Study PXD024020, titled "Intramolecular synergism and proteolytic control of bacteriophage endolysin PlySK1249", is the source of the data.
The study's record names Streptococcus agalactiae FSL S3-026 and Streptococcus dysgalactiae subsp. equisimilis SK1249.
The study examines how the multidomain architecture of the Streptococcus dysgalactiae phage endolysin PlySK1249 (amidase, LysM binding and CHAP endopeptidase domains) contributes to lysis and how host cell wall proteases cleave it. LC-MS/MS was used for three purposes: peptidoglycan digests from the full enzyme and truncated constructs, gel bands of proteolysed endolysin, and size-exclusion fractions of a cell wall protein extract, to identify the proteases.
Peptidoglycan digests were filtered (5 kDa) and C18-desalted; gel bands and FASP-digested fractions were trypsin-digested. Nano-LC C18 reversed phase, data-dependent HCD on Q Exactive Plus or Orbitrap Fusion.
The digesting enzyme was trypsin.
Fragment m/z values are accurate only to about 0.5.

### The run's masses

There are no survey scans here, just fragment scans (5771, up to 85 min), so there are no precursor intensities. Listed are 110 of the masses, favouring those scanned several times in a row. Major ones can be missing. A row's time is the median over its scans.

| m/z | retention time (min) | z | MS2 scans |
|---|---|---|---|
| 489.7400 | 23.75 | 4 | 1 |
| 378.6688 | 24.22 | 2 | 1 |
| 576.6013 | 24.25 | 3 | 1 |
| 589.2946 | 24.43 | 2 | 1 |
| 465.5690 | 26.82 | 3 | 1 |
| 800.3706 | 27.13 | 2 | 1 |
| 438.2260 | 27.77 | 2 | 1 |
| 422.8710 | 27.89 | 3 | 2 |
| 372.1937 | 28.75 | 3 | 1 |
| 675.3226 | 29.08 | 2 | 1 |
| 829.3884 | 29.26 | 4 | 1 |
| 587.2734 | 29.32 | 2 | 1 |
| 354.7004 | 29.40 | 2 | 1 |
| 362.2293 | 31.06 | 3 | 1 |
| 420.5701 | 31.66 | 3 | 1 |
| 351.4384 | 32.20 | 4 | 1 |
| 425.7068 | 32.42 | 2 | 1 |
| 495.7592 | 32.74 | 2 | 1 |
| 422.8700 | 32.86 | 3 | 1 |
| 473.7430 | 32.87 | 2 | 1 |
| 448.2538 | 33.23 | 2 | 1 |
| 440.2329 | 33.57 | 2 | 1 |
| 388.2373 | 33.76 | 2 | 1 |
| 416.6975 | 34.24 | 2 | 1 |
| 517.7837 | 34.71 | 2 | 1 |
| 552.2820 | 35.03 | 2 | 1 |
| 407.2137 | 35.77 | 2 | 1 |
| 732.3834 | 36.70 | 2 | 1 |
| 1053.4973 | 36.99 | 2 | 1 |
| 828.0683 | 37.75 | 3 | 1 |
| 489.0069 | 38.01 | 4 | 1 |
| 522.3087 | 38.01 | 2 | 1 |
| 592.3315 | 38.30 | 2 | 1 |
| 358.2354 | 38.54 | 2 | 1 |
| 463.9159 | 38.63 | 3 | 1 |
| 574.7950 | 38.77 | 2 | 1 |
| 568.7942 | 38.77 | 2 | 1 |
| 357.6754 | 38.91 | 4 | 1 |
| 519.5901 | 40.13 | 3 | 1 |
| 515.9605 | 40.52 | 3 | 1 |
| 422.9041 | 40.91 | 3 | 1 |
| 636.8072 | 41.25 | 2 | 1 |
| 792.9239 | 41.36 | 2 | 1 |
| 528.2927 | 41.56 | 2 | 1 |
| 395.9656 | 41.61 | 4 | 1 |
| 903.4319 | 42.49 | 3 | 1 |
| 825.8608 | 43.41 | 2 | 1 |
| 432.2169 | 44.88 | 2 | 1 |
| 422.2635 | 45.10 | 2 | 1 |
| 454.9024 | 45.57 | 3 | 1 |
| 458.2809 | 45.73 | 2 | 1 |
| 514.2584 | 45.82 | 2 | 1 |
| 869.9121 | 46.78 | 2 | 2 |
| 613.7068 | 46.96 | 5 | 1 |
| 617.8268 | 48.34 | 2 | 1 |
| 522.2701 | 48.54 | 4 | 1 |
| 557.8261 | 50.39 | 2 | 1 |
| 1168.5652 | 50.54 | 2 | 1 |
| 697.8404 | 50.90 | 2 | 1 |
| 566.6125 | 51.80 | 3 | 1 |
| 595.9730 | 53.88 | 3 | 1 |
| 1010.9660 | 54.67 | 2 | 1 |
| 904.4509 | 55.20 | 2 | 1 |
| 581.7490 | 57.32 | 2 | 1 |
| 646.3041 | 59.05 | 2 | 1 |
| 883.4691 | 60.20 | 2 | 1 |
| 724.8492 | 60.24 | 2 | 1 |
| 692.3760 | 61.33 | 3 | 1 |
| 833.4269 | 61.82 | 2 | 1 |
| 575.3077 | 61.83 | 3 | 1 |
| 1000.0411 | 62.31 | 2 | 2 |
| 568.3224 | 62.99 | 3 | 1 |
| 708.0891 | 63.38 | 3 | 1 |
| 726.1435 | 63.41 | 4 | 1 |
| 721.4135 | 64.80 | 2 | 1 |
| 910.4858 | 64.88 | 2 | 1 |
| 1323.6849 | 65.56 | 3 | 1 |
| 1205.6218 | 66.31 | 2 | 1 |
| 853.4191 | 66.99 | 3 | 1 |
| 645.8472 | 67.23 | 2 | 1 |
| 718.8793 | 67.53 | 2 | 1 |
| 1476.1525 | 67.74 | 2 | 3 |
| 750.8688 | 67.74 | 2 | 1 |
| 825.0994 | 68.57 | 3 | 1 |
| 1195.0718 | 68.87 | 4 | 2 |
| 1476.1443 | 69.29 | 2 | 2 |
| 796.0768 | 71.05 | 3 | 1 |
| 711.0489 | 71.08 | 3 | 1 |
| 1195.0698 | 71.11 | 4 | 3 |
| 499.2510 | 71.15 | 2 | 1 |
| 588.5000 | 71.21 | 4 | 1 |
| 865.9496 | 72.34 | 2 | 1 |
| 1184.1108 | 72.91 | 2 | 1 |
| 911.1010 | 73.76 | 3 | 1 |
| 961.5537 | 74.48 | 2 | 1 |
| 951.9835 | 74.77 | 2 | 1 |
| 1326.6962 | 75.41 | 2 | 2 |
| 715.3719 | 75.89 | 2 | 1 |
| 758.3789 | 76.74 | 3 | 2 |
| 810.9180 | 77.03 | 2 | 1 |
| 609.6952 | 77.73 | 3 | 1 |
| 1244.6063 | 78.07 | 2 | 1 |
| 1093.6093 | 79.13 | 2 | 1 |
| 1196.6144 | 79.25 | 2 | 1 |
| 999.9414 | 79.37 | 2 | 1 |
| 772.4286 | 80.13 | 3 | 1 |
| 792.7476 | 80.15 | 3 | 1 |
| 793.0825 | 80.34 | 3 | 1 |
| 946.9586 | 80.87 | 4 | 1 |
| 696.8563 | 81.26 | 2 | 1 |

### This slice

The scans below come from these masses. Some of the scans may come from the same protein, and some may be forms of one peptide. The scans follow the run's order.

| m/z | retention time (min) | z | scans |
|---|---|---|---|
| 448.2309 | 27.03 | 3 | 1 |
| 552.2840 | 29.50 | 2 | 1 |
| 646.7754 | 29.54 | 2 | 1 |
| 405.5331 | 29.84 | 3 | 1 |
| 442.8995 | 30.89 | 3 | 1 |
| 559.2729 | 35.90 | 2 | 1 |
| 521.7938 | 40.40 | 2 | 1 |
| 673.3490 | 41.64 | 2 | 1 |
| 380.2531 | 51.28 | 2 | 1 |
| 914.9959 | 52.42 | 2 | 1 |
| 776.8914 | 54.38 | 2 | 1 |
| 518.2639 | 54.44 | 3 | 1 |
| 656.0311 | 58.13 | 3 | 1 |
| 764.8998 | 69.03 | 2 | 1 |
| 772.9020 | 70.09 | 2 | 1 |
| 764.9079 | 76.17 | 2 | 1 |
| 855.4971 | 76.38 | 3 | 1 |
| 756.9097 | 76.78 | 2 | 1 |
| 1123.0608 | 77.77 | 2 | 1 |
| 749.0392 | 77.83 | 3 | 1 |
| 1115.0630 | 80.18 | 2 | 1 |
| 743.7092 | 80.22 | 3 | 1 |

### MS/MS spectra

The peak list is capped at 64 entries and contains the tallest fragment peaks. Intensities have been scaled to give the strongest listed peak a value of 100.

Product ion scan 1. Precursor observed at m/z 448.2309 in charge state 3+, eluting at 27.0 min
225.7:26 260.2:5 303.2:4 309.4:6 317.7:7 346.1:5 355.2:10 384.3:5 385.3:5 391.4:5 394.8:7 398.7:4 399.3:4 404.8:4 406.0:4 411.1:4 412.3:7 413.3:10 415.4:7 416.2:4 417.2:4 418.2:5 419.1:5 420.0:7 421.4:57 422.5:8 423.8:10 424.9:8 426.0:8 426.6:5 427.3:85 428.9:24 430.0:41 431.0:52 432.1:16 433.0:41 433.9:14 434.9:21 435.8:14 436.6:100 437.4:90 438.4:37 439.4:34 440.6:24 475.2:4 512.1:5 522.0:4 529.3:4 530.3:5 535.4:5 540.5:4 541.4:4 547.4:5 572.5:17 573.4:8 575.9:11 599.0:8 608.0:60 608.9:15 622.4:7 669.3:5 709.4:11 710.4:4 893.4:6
Call: KATM(+15.99)VSSGDFKR - near certain
Protein: Large ribosomal subunit protein bL35 (rpmI, Q8E4E8)
Interpreted peaks: 303.2 (y(2)+); 225.7 (y(3)++); 622.4 (y(5)+); 709.4 (y(6)+); 355.2 (y(6)++); 398.7 (y(7)++); 572.5 (y(10)++); 608.0 (y(11)++); 317.7 (b(6)++); 893.4 (b(9)+); 529.3 (b(5)-H2O+); 575.9 (b(11)-H2O++); 710.4 (y(6)+ iso1)

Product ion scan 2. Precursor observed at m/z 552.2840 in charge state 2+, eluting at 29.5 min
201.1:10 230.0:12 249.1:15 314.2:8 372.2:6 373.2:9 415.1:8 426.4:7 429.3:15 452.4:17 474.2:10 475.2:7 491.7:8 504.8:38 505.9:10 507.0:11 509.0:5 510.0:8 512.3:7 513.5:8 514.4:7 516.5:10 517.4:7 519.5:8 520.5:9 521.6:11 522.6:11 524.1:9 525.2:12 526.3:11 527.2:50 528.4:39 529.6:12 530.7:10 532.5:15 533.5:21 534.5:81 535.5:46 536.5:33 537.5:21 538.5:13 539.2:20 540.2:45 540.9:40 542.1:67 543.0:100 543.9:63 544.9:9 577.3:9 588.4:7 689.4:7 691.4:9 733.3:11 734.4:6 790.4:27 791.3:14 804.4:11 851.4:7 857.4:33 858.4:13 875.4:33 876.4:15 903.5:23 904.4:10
Call: AEITTNTPEK - likely
Protein: Large ribosomal subunit protein uL2 (rplB, Q8E7T5), if the peptide is right
Interpreted peaks: 373.2 (y(3)+); 474.2 (y(4)+); 588.4 (y(5)+); 689.4 (y(6)+); 790.4 (y(7)+); 903.5 (y(8)+); 452.4 (y(8)++); 201.1 (b(2)+); 314.2 (b(3)+); 415.1 (b(4)+); 543.0 (prec-H2O++); 791.3 (y(7)+ iso1); 904.4 (y(8)+ iso1)

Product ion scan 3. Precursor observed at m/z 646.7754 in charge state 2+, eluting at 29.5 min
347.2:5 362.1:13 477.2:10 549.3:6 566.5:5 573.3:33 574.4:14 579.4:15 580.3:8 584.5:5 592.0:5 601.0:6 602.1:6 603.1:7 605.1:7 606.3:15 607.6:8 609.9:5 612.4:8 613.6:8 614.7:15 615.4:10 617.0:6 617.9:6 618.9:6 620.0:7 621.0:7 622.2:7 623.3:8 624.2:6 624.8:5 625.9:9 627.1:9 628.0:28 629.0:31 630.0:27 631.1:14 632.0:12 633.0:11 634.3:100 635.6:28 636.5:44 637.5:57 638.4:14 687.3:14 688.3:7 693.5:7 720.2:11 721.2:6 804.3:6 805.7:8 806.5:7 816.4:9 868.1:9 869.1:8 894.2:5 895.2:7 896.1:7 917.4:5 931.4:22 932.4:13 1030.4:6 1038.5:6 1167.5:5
Call: M(+15.99)DVDENPETAR - near certain
Protein: Thioredoxin (trxA, A0AAW6XSW1)
Interpreted peaks: 347.2 (y(3)+); 573.3 (y(5)+); 687.3 (y(6)+); 816.4 (y(7)+); 931.4 (y(8)+); 362.1 (b(3)+); 477.2 (b(4)+); 606.3 (b(5)+); 720.2 (b(6)+); 637.5 (prec-H2O++); 574.4 (y(5)+ iso1); 688.3 (y(6)+ iso1); 721.2 (b(6)+ iso1); 932.4 (y(8)+ iso1)

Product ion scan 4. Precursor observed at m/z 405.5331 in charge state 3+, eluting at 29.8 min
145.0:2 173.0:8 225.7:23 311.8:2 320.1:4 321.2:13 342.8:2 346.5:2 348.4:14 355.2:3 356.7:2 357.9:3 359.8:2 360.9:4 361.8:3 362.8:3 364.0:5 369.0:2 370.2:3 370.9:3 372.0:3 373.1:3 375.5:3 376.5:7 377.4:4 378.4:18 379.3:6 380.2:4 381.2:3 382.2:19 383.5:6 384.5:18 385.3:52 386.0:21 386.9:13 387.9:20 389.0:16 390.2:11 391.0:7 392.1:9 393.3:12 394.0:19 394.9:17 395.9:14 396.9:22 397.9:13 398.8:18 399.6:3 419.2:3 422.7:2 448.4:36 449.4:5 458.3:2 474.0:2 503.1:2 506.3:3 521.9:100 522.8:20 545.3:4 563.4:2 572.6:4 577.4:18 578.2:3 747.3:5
Against scan 1, the neutral mass is about 128.09 Da lighter. Recurring here: that scan's y(3)++, y(6)++ and y(7)++.
Call: ATM(+15.99)VSSGDFKR - near certain
Protein: Large ribosomal subunit protein bL35 (rpmI, Q8E4E8)
Interpreted peaks: 225.7 (y(3)++); 311.8 (y(5)++); 355.2 (y(6)++); 398.8 (y(7)++); 448.4 (y(8)++); 521.9 (y(9)++); 348.4 (y(9)+++); 382.2 (y(10)+++); 173.0 (b(2)+); 320.1 (b(3)+); 419.2 (b(4)+); 506.3 (b(5)+)

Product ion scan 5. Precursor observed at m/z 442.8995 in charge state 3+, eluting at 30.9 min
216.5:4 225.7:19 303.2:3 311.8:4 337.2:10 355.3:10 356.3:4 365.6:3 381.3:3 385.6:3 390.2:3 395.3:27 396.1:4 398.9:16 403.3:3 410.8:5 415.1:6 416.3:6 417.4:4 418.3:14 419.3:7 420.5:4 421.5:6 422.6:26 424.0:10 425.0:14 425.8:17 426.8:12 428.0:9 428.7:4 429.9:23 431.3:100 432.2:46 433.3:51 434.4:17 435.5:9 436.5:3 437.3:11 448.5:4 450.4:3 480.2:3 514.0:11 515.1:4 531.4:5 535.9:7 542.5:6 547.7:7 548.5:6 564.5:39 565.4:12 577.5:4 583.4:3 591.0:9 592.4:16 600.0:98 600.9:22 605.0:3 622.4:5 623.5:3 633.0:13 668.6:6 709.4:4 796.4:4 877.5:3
Relative to scan 1, the neutral mass is about 15.99 Da lighter. Shared peaks include that scan's y(2)+, y(3)++, y(5)+, y(6)+, y(6)++ and y(7)++. Moved by the same mass, divided by the ion's charge: that scan's y(10)++ to 564.5, y(11)++ to 600.0.
Call: KATMVSSGDFKR - near certain
Protein: Large ribosomal subunit protein bL35 (rpmI, Q8E4E8)
Interpreted peaks: 303.2 (y(2)+); 225.7 (y(3)++); 622.4 (y(5)+); 709.4 (y(6)+); 355.3 (y(6)++); 796.4 (y(7)+); 398.9 (y(7)++); 448.5 (y(8)++); 514.0 (y(9)++); 564.5 (y(10)++); 600.0 (y(11)++); 531.4 (b(5)+); 433.3 (y(3)-NH3+); 591.0 (y(11)-H2O++); 434.4 (y(3)-NH3+ iso1)

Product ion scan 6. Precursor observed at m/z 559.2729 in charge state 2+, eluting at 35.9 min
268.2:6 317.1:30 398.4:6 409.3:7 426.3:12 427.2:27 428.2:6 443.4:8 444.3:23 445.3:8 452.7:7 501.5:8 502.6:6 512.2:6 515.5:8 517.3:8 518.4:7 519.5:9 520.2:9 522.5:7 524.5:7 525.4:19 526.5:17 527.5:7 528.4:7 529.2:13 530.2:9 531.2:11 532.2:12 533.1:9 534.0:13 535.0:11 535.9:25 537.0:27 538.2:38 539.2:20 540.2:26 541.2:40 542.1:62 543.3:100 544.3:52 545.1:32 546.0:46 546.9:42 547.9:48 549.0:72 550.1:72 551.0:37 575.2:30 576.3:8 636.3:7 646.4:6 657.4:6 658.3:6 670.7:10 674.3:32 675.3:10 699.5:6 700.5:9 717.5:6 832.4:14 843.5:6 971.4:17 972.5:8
Call: ATIGTVGNEQQ - very likely
Protein: Large ribosomal subunit protein uL2 (rplB, Q8E7T5)
Interpreted peaks: 575.2 (y(5)+); 674.3 (y(6)+); 832.4 (y(8)+); 444.3 (b(5)+); 543.3 (b(6)+); 843.5 (b(9)+); 971.4 (b(10)+); 657.4 (y(6)-NH3+); 268.2 (b(3)-H2O+); 426.3 (b(5)-H2O+); 525.4 (b(6)-H2O+); 550.1 (prec-H2O++); 445.3 (b(5)+ iso1); 576.3 (y(5)+ iso1); 675.3 (y(6)+ iso1); 972.5 (b(10)+ iso1)

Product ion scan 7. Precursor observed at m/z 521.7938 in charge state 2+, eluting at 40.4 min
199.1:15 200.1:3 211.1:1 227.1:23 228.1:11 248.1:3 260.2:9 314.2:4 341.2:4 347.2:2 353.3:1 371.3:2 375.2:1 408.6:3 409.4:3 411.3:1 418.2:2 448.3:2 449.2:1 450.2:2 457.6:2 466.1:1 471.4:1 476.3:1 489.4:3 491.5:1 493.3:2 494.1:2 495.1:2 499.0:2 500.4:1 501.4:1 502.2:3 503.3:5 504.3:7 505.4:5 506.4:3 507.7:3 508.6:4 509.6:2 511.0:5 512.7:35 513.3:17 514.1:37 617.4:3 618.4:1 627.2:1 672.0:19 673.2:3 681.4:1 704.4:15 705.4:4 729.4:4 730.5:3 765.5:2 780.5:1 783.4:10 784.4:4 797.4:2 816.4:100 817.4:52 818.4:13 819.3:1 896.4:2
Call: IISGPEADIK - near certain
Protein: Large ribosomal subunit protein uL2 (rplB, Q8E7T5)
Interpreted peaks: 260.2 (y(2)+); 729.4 (y(7)+); 816.4 (y(8)+); 227.1 (b(2)+); 314.2 (b(3)+); 371.3 (b(4)+); 783.4 (b(8)+); 896.4 (b(9)+); 199.1 (a(2)+); 512.7 (prec-H2O++); 784.4 (b(8)+ iso1); 817.4 (y(8)+ iso1)

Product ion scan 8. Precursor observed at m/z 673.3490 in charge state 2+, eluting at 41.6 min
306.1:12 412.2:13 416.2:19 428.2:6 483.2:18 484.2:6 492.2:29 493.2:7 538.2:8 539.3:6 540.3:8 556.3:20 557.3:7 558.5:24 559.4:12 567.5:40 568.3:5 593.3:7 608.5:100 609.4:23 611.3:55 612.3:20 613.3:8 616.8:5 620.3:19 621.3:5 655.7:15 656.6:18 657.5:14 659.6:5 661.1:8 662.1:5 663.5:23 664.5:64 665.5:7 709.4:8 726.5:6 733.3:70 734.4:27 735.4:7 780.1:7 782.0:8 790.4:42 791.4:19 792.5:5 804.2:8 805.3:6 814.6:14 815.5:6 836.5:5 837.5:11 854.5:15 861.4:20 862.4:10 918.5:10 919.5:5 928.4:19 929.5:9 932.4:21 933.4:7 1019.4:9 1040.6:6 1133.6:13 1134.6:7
Call: IVNTQGLQGEMR - near certain
Protein: Ribosome maturation factor RimM (rimM, Q8E4H6)
Interpreted peaks: 306.1 (y(2)+); 492.2 (y(4)+); 620.3 (y(5)+); 733.3 (y(6)+); 790.4 (y(7)+); 918.5 (y(8)+); 1019.4 (y(9)+); 1133.6 (y(10)+); 567.5 (y(10)++); 616.8 (y(11)++); 428.2 (b(4)+); 556.3 (b(5)+); 726.5 (b(7)+); 854.5 (b(8)+); 1040.6 (b(10)+); 538.2 (b(5)-H2O+); 709.4 (b(7)-NH3+); 836.5 (b(8)-H2O+); 837.5 (b(8)-NH3+); 664.5 (prec-H2O++); 493.2 (y(4)+ iso1); 557.3 (b(5)+ iso1); 621.3 (y(5)+ iso1); 734.4 (y(6)+ iso1); 791.4 (y(7)+ iso1); 919.5 (y(8)+ iso1); 1134.6 (y(10)+ iso1)

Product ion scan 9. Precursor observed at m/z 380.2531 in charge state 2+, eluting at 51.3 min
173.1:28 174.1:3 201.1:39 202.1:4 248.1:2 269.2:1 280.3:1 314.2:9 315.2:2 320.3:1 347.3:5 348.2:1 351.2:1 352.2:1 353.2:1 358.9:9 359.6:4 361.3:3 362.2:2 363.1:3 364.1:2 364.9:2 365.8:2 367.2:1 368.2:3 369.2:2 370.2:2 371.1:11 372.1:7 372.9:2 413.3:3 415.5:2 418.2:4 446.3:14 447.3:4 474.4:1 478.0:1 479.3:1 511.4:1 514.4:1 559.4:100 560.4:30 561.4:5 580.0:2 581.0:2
Call: SLLVSLK - likely
Protein: Large ribosomal subunit protein uL2 (rplB, Q8E7T5), if the peptide is right
Interpreted peaks: 347.3 (y(3)+); 446.3 (y(4)+); 559.4 (y(5)+); 201.1 (b(2)+); 314.2 (b(3)+); 413.3 (b(4)+); 173.1 (a(2)+); 371.1 (prec-H2O++); 447.3 (y(4)+ iso1); 560.4 (y(5)+ iso1)

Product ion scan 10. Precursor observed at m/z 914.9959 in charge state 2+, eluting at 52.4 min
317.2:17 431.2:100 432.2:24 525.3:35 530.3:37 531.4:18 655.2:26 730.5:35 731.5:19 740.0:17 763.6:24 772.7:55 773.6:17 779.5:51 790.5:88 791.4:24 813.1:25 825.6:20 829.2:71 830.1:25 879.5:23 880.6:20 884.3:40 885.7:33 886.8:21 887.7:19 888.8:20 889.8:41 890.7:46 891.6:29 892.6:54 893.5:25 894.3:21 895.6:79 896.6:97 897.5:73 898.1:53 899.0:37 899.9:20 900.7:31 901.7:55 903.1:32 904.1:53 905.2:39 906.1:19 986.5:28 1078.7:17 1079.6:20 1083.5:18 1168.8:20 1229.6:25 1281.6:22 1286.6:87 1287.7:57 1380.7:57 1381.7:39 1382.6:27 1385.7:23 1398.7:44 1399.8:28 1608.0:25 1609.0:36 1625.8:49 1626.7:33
Call: ATIGTVGNEQQSLVNIGK - near certain
Protein: Large ribosomal subunit protein uL2 (rplB, Q8E7T5)
Interpreted peaks: 317.2 (y(3)+); 431.2 (y(4)+); 530.3 (y(5)+); 730.5 (y(7)+); 986.5 (y(9)+); 1229.6 (y(11)+); 1286.6 (y(12)+); 1385.7 (y(13)+); 772.7 (y(15)++); 829.2 (y(16)++); 879.5 (y(17)++); 1398.7 (b(14)+); 1625.8 (b(16)+); 763.6 (y(15)-H2O++); 525.3 (b(6)-H2O+); 1281.6 (b(13)-H2O+); 1380.7 (b(14)-H2O+); 432.2 (y(4)+ iso1); 731.5 (y(7)+ iso1); 1287.7 (y(12)+ iso1); 1381.7 (b(14)-H2O+ iso1); 1399.8 (b(14)+ iso1); 1626.7 (b(16)+ iso1)

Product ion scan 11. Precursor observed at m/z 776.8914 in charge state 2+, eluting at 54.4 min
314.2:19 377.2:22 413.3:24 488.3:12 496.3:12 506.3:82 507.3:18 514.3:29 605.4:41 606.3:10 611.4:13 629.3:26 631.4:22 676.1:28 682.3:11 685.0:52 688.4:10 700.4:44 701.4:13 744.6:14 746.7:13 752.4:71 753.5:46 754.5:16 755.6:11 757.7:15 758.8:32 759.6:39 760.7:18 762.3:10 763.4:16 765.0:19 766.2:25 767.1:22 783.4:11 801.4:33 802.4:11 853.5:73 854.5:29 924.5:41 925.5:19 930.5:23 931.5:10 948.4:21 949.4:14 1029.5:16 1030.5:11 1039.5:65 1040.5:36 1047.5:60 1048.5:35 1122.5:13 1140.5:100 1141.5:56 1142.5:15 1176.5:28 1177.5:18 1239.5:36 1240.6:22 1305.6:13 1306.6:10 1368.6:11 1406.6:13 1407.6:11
Call: ALEVTDATFVEETK - near certain
Protein: Thioredoxin (trxA, A0AAW6XSW1)
Interpreted peaks: 377.2 (y(3)+); 506.3 (y(4)+); 605.4 (y(5)+); 752.4 (y(6)+); 853.5 (y(7)+); 924.5 (y(8)+); 1039.5 (y(9)+); 1140.5 (y(10)+); 1239.5 (y(11)+); 1368.6 (y(12)+); 685.0 (y(12)++); 314.2 (b(3)+); 413.3 (b(4)+); 514.3 (b(5)+); 629.3 (b(6)+); 700.4 (b(7)+); 801.4 (b(8)+); 948.4 (b(9)+); 1047.5 (b(10)+); 1176.5 (b(11)+); 1305.6 (b(12)+); 1406.6 (b(13)+); 488.3 (y(4)-H2O+); 1122.5 (y(10)-H2O+); 496.3 (b(5)-H2O+); 611.4 (b(6)-H2O+); 682.3 (b(7)-H2O+); 783.4 (b(8)-H2O+); 930.5 (b(9)-H2O+); 1029.5 (b(10)-H2O+); 507.3 (y(4)+ iso1); 606.3 (y(5)+ iso1); 701.4 (b(7)+ iso1); 802.4 (b(8)+ iso1); 854.5 (y(7)+ iso1); 925.5 (y(8)+ iso1); 931.5 (b(9)-H2O+ iso1); 949.4 (b(9)+ iso1); 1030.5 (b(10)-H2O+ iso1); 1040.5 (y(9)+ iso1); 1048.5 (b(10)+ iso1); 1141.5 (y(10)+ iso1); 1177.5 (b(11)+ iso1); 1240.6 (y(11)+ iso1); 1306.6 (b(12)+ iso1); 1407.6 (b(13)+ iso1)

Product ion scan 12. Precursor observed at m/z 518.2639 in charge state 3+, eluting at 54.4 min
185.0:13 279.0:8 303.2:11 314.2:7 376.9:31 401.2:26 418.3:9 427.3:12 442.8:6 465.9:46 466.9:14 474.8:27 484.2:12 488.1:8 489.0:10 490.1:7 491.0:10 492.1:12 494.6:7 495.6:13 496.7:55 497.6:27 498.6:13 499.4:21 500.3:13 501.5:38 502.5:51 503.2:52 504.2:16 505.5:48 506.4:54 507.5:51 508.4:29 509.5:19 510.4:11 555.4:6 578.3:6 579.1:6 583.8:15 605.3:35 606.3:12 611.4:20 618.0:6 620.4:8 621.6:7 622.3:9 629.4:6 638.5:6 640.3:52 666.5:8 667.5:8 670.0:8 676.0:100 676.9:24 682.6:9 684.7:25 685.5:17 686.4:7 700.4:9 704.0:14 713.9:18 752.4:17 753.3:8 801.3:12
The same neutral mass as scan 11, at another charge and at about the same time. Shared peaks include scan 11's b(3)+, b(6)+, b(7)+, b(8)+, y(4)+, y(5)+ and y(6)+.
Call: ALEVTDATFVEETK - near certain
Protein: Thioredoxin (trxA, A0AAW6XSW1)
Interpreted peaks: 506.4 (y(4)+); 605.3 (y(5)+); 303.2 (y(5)++); 752.4 (y(6)+); 427.3 (y(7)++); 620.4 (y(11)++); 185.0 (b(2)+); 314.2 (b(3)+); 629.4 (b(6)+); 700.4 (b(7)+); 801.3 (b(8)+); 401.2 (b(8)++); 474.8 (b(9)++); 704.0 (b(13)++); 465.9 (b(9)-H2O++); 376.9 (y(6)++ or y(3)+); 606.3 (y(5)+ iso1); 753.3 (y(6)+ iso1)

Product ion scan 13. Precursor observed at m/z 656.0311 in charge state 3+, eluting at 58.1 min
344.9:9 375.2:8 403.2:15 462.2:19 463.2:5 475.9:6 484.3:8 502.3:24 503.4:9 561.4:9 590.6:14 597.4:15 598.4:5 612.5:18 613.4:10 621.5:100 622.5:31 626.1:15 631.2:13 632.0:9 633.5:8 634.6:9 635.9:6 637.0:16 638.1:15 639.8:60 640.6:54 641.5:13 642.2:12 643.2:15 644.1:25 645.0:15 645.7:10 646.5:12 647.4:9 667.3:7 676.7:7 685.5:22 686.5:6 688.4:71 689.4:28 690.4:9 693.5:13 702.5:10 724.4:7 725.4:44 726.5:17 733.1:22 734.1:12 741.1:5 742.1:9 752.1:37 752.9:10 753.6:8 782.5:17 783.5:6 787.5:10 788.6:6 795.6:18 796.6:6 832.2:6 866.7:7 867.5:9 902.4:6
Call: IKEILQPGANDVWVVER - near certain
Protein: Ribosome maturation factor RimM (rimM, Q8E4H6)
Interpreted peaks: 403.2 (y(3)+); 502.3 (y(4)+); 688.4 (y(5)+); 344.9 (y(5)++); 787.5 (y(6)+); 902.4 (y(7)+); 621.5 (y(11)++); 685.5 (y(12)++); 742.1 (y(13)++); 484.3 (b(4)+); 597.4 (b(5)+); 725.4 (b(6)+); 475.9 (b(9)++); 590.6 (b(11)++); 639.8 (b(12)++); 782.5 (b(14)++); 832.2 (b(15)++); 733.1 (b(13)++ or y(13)-H2O++); 503.4 (y(4)+ iso1); 598.4 (b(5)+ iso1); 689.4 (y(5)+ iso1); 726.5 (b(6)+ iso1); 788.6 (y(6)+ iso1)

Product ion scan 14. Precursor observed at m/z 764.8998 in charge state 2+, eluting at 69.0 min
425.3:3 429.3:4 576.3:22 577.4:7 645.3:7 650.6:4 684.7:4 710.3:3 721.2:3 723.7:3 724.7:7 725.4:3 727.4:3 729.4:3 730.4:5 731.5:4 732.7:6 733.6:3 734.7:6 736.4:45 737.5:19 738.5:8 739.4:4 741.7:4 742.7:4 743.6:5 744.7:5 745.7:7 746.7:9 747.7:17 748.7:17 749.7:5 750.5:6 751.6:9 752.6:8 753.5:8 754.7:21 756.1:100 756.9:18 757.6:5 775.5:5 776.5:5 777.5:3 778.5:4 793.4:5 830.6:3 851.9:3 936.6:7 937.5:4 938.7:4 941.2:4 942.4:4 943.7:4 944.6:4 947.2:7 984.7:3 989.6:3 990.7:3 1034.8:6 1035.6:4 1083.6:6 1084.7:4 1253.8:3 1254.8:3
Call: QFGIM(+15.99)SIPTLMFK - very likely
Protein: Thioredoxin (trxA, A0AAW6XSW1)
Interpreted peaks: 425.3 (y(3)+); 736.4 (y(6)+); 936.6 (y(8)+); 1083.6 (y(9)+); 1253.8 (y(11)+); 793.4 (b(7)+); 429.3 (b(4)-NH3+); 576.3 (b(5)-NH3+); 775.5 (b(7)-H2O+); 756.1 (prec-H2O++); 577.4 (b(5)-NH3+ iso1); 737.5 (y(6)+ iso1); 937.5 (y(8)+ iso1); 1084.7 (y(9)+ iso1); 1254.8 (y(11)+ iso1)

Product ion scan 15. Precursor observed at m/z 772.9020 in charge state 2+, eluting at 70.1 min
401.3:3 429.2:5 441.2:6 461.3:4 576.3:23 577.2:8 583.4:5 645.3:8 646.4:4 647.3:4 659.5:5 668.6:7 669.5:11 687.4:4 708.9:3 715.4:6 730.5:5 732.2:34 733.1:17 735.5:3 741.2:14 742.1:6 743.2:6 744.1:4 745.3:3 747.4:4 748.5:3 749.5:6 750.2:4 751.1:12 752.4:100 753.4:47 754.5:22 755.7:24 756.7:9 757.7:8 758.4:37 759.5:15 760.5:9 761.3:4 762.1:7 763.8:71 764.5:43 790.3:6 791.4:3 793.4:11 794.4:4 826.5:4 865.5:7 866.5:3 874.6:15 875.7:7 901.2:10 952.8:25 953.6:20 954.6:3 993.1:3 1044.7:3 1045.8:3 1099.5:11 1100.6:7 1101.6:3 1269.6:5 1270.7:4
Compared with scan 14, this peptide measures about 16.00 Da heavier. Shared peaks include scan 14's b(7)+. Moved by the same mass: that scan's y(3)+ to 441.2, y(6)+ to 752.4, y(8)+ to 952.8, y(9)+ to 1099.5, y(11)+ to 1269.6.
Call: QFGIM(+15.99)SIPTLM(+15.99)FK - near certain
Protein: Thioredoxin (trxA, A0AAW6XSW1)
Interpreted peaks: 441.2 (y(3)+); 752.4 (y(6)+); 865.5 (y(7)+); 952.8 (y(8)+); 1099.5 (y(9)+); 1269.6 (y(11)+); 708.9 (y(12)++); 793.4 (b(7)+); 429.2 (b(4)-NH3+); 576.3 (b(5)-NH3+); 763.8 (prec-H2O++); 577.2 (b(5)-NH3+ iso1); 753.4 (y(6)+ iso1); 794.4 (b(7)+ iso1); 866.5 (y(7)+ iso1); 1100.6 (y(9)+ iso1); 1270.7 (y(11)+ iso1)

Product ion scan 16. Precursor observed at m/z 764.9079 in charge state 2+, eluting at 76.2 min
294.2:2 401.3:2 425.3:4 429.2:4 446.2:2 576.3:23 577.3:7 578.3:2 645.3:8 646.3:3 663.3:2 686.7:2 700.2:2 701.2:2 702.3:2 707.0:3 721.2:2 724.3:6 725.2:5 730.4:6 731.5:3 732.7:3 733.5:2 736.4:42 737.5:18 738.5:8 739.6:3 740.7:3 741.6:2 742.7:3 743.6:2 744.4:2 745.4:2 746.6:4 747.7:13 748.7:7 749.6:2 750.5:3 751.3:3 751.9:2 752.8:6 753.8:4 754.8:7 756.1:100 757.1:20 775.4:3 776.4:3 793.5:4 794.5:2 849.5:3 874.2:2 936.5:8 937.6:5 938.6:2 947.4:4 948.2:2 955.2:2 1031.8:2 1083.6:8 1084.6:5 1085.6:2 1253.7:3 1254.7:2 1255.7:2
The same precursor as scan 14, but 7 min later. The peaks in common include scan 14's b(7)+, y(3)+, y(6)+, y(8)+, y(9)+ and y(11)+.
Call: QFGIM(+15.99)SIPTLMFK - very likely
Protein: Thioredoxin (trxA, A0AAW6XSW1)
Interpreted peaks: 294.2 (y(2)+); 425.3 (y(3)+); 736.4 (y(6)+); 849.5 (y(7)+); 936.5 (y(8)+); 1083.6 (y(9)+); 1253.7 (y(11)+); 446.2 (b(4)+); 793.5 (b(7)+); 429.2 (b(4)-NH3+); 576.3 (b(5)-NH3+); 663.3 (b(6)-NH3+); 775.4 (b(7)-H2O+); 776.4 (b(7)-NH3+); 756.1 (prec-H2O++); 577.3 (b(5)-NH3+ iso1); 737.5 (y(6)+ iso1); 794.5 (b(7)+ iso1); 937.6 (y(8)+ iso1); 1084.6 (y(9)+ iso1); 1254.7 (y(11)+ iso1)

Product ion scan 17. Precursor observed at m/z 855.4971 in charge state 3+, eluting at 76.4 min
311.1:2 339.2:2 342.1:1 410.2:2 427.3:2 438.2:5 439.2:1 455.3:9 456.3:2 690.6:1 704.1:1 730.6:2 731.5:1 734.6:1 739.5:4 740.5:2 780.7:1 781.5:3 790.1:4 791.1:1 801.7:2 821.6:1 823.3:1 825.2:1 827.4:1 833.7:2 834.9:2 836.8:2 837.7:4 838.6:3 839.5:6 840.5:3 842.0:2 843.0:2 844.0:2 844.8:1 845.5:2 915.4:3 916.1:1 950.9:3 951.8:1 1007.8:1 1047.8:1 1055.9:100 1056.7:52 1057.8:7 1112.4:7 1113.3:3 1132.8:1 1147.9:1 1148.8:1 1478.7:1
Call: VGNALPLANIPVGTVIHNIELQPGK - very likely
Protein: Large ribosomal subunit protein uL2 (rplB, Q8E7T5)
Interpreted peaks: 801.7 (y(15)++); 915.4 (y(17)++); 950.9 (y(18)++); 1055.9 (y(20)++); 1112.4 (y(21)++); 455.3 (b(5)+); 438.2 (b(5)-NH3+); 439.2 (b(5)-NH3+ iso1); 456.3 (b(5)+ iso1)

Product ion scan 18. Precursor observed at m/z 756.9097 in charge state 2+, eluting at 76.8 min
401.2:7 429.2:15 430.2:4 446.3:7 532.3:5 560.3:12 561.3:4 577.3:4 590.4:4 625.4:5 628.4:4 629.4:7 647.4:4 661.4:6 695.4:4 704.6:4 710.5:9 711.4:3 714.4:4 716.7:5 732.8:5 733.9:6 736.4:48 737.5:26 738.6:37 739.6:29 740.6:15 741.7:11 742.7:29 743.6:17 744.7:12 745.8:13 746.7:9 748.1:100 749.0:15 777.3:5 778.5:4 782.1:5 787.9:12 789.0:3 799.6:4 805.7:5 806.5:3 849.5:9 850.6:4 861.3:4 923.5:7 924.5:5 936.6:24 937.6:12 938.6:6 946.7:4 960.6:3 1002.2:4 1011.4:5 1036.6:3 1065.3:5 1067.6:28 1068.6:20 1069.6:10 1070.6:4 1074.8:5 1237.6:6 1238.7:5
Relative to scan 14, this peptide measures about 15.98 Da lighter. Recurring here: scan 14's y(6)+ and y(8)+. Moved by the same mass: scan 14's b(7)+ to 777.3, y(9)+ to 1067.6, y(11)+ to 1237.6.
Call: QFGIMSIPTLMFK - very likely
Protein: Thioredoxin (trxA, A0AAW6XSW1)
Interpreted peaks: 736.4 (y(6)+); 849.5 (y(7)+); 936.6 (y(8)+); 1067.6 (y(9)+); 1237.6 (y(11)+); 446.3 (b(4)+); 577.3 (b(5)+); 777.3 (b(7)+); 429.2 (b(4)-NH3+); 560.3 (b(5)-NH3+); 647.4 (b(6)-NH3+); 748.1 (prec-H2O++); 430.2 (b(4)-NH3+ iso1); 561.3 (b(5)-NH3+ iso1); 737.5 (y(6)+ iso1); 850.6 (y(7)+ iso1); 937.6 (y(8)+ iso1); 1068.6 (y(9)+ iso1); 1238.7 (y(11)+ iso1)

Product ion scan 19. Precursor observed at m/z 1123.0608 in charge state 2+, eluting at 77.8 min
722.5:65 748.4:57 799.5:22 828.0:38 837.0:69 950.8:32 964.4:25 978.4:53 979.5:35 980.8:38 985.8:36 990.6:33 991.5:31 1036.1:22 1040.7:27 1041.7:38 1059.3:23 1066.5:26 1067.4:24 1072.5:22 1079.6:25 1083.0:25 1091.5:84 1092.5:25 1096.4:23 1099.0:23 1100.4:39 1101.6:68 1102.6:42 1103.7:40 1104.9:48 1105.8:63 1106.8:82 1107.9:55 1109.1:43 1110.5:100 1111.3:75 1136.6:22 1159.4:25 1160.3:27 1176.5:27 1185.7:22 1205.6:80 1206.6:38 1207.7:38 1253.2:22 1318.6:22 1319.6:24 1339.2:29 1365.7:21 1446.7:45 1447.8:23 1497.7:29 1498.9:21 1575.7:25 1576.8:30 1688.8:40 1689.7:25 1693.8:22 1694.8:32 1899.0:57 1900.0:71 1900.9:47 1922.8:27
Call: M(+15.99)QAPILEQLSQEIDEDELK - very likely
Protein: Thioredoxin (trxA, A0AAW6XSW1)
Interpreted peaks: 748.4 (y(6)+); 990.6 (y(8)+); 1205.6 (y(10)+); 1318.6 (y(11)+); 1446.7 (y(12)+); 1575.7 (y(13)+); 1688.8 (y(14)+); 1899.0 (y(16)+); 985.8 (y(17)++); 799.5 (b(7)+); 1497.7 (b(13)+); 1040.7 (b(9)+ or y(18)-H2O++); 1206.6 (y(10)+ iso1); 1447.8 (y(12)+ iso1); 1576.8 (y(13)+ iso1); 1689.7 (y(14)+ iso1); 1900.0 (y(16)+ iso1)

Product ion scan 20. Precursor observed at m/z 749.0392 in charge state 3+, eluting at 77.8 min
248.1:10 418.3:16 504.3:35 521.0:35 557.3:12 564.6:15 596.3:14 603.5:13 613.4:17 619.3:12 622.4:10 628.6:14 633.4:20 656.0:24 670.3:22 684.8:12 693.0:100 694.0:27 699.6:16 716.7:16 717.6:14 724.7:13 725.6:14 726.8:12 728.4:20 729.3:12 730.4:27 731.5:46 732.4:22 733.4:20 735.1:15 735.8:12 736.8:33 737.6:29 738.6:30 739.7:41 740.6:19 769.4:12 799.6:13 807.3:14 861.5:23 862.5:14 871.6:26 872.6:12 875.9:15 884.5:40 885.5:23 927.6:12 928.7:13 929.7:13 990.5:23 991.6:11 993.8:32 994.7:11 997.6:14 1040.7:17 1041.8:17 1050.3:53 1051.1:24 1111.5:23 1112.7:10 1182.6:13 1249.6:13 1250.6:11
Call: M(+15.99)QAPILEQLSQEIDEDELK - near certain
Protein: Thioredoxin (trxA, A0AAW6XSW1)
Interpreted peaks: 504.3 (y(4)+); 633.4 (y(5)+); 861.5 (y(7)+); 990.5 (y(8)+); 603.5 (y(10)++); 557.3 (b(5)+); 670.3 (b(6)+); 799.6 (b(7)+); 927.6 (b(8)+); 521.0 (b(9)++); 564.6 (b(10)++); 628.6 (b(11)++); 693.0 (b(12)++); 871.6 (b(15)++); 993.8 (b(17)++); 1050.3 (b(18)++); 248.1 (a(2)+); 1040.7 (b(9)+ or y(18)-H2O++); 862.5 (y(7)+ iso1); 991.6 (y(8)+ iso1)

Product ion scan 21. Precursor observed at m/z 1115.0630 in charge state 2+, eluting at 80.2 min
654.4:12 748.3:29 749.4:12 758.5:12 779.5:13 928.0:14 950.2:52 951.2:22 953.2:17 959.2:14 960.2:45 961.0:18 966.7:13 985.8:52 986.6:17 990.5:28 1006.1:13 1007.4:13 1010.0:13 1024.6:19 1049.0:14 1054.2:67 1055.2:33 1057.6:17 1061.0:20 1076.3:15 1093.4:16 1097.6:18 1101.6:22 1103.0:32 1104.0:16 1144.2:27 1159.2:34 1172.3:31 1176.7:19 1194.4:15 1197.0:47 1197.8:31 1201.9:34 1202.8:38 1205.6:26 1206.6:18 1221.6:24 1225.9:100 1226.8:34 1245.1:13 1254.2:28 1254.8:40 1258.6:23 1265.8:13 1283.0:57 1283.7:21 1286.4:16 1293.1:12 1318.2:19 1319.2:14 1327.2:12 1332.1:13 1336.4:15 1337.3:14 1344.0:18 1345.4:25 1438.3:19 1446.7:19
Compared with scan 19, the neutral mass is about 16.00 Da lighter. Shared peaks include scan 19's y(6)+, y(8)+, y(10)+, y(12)+ and y(17)++.
Call: MQAPILEQLSQEIDEDELK - very likely
Protein: Thioredoxin (trxA, A0AAW6XSW1)
Interpreted peaks: 748.3 (y(6)+); 990.5 (y(8)+); 1205.6 (y(10)+); 1446.7 (y(12)+); 950.2 (y(16)++); 985.8 (y(17)++); 654.4 (b(6)+); 1024.6 (b(9)+); 1221.6 (b(11)-H2O+); 749.4 (y(6)+ iso1); 1206.6 (y(10)+ iso1)

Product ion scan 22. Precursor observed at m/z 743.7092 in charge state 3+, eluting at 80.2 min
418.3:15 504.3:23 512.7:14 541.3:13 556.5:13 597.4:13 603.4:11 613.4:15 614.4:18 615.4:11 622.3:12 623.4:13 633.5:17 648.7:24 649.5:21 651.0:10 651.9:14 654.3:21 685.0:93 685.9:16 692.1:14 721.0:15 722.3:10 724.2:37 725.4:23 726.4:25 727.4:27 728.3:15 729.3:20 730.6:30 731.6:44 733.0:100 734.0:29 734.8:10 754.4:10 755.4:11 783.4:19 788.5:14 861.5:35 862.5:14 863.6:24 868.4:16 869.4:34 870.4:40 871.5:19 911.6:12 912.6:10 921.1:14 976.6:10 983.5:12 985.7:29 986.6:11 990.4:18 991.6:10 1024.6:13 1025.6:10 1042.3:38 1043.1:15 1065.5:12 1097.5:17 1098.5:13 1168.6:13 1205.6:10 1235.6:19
The same neutral mass as scan 21, in a different charge state and at about the same time. The peaks in common include that scan's b(6)+, b(9)+, y(8)+ and y(10)+.
Call: MQAPILEQLSQEIDEDELK - near certain
Protein: Thioredoxin (trxA, A0AAW6XSW1)
Interpreted peaks: 504.3 (y(4)+); 633.5 (y(5)+); 861.5 (y(7)+); 990.4 (y(8)+); 1205.6 (y(10)+); 603.4 (y(10)++); 724.2 (y(12)++); 788.5 (y(13)++); 541.3 (b(5)+); 654.3 (b(6)+); 783.4 (b(7)+); 911.6 (b(8)+); 1024.6 (b(9)+); 512.7 (b(9)++); 556.5 (b(10)++); 685.0 (b(12)++); 863.6 (b(15)++); 921.1 (b(16)++); 1042.3 (b(18)++); 976.6 (b(17)-H2O++ or y(17)-H2O++); 985.7 (y(17)++ or b(17)++); 862.5 (y(7)+ iso1); 991.6 (y(8)+ iso1); 1025.6 (b(9)+ iso1)

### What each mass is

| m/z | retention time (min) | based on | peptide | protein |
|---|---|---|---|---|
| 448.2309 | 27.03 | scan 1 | KATM(+15.99)VSSGDFKR | rpmI |
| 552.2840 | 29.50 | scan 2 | AEITTNTPEK (uncertain) | rplB, if the peptide is right |
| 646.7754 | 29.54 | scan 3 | M(+15.99)DVDENPETAR | trxA |
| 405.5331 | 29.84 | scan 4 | ATM(+15.99)VSSGDFKR | rpmI |
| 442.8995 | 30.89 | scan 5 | KATMVSSGDFKR | rpmI |
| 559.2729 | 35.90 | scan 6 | ATIGTVGNEQQ | rplB |
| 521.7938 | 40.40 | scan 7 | IISGPEADIK | rplB |
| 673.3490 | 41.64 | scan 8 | IVNTQGLQGEMR | rimM |
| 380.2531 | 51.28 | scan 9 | SLLVSLK (uncertain) | rplB, if the peptide is right |
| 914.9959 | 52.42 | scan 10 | ATIGTVGNEQQSLVNIGK | rplB |
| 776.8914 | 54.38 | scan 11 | ALEVTDATFVEETK | trxA |
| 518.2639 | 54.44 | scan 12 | ALEVTDATFVEETK | trxA |
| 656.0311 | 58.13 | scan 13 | IKEILQPGANDVWVVER | rimM |
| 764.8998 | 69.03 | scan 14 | QFGIM(+15.99)SIPTLMFK | trxA |
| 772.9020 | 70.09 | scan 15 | QFGIM(+15.99)SIPTLM(+15.99)FK | trxA |
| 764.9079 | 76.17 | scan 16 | QFGIM(+15.99)SIPTLMFK | trxA |
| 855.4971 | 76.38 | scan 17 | VGNALPLANIPVGTVIHNIELQPGK | rplB |
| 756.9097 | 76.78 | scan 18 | QFGIMSIPTLMFK | trxA |
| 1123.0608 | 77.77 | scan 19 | M(+15.99)QAPILEQLSQEIDEDELK | trxA |
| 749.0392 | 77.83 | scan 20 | M(+15.99)QAPILEQLSQEIDEDELK | trxA |
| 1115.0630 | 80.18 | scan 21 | MQAPILEQLSQEIDEDELK | trxA |
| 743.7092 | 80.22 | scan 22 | MQAPILEQLSQEIDEDELK | trxA |

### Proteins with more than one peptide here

- Scans 1, 4 and 5: 2 peptides of Large ribosomal subunit protein bL35 (rpmI, Q8E4E8). These scans cover residues 46-57 of its 66 residues.
- Scans 3, 11, 12, 14, 15, 16, 18, 19, 20, 21 and 22: 4 peptides of Thioredoxin (trxA, A0AAW6XSW1). These scans cover residues 8-21, 39-57 and 61-84 of its 110 residues.
- Scans 6, 7, 10 and 17: 4 peptides of Large ribosomal subunit protein uL2 (rplB, Q8E7T5). These scans cover residues 116-150 and 190-207 of its 277 residues. Scans 2 and 9 may belong here too.
- Scans 8 and 13: 2 peptides of Ribosome maturation factor RimM (rimM, Q8E4H6). These scans cover residues 9-20 and 119-135 of its 172 residues.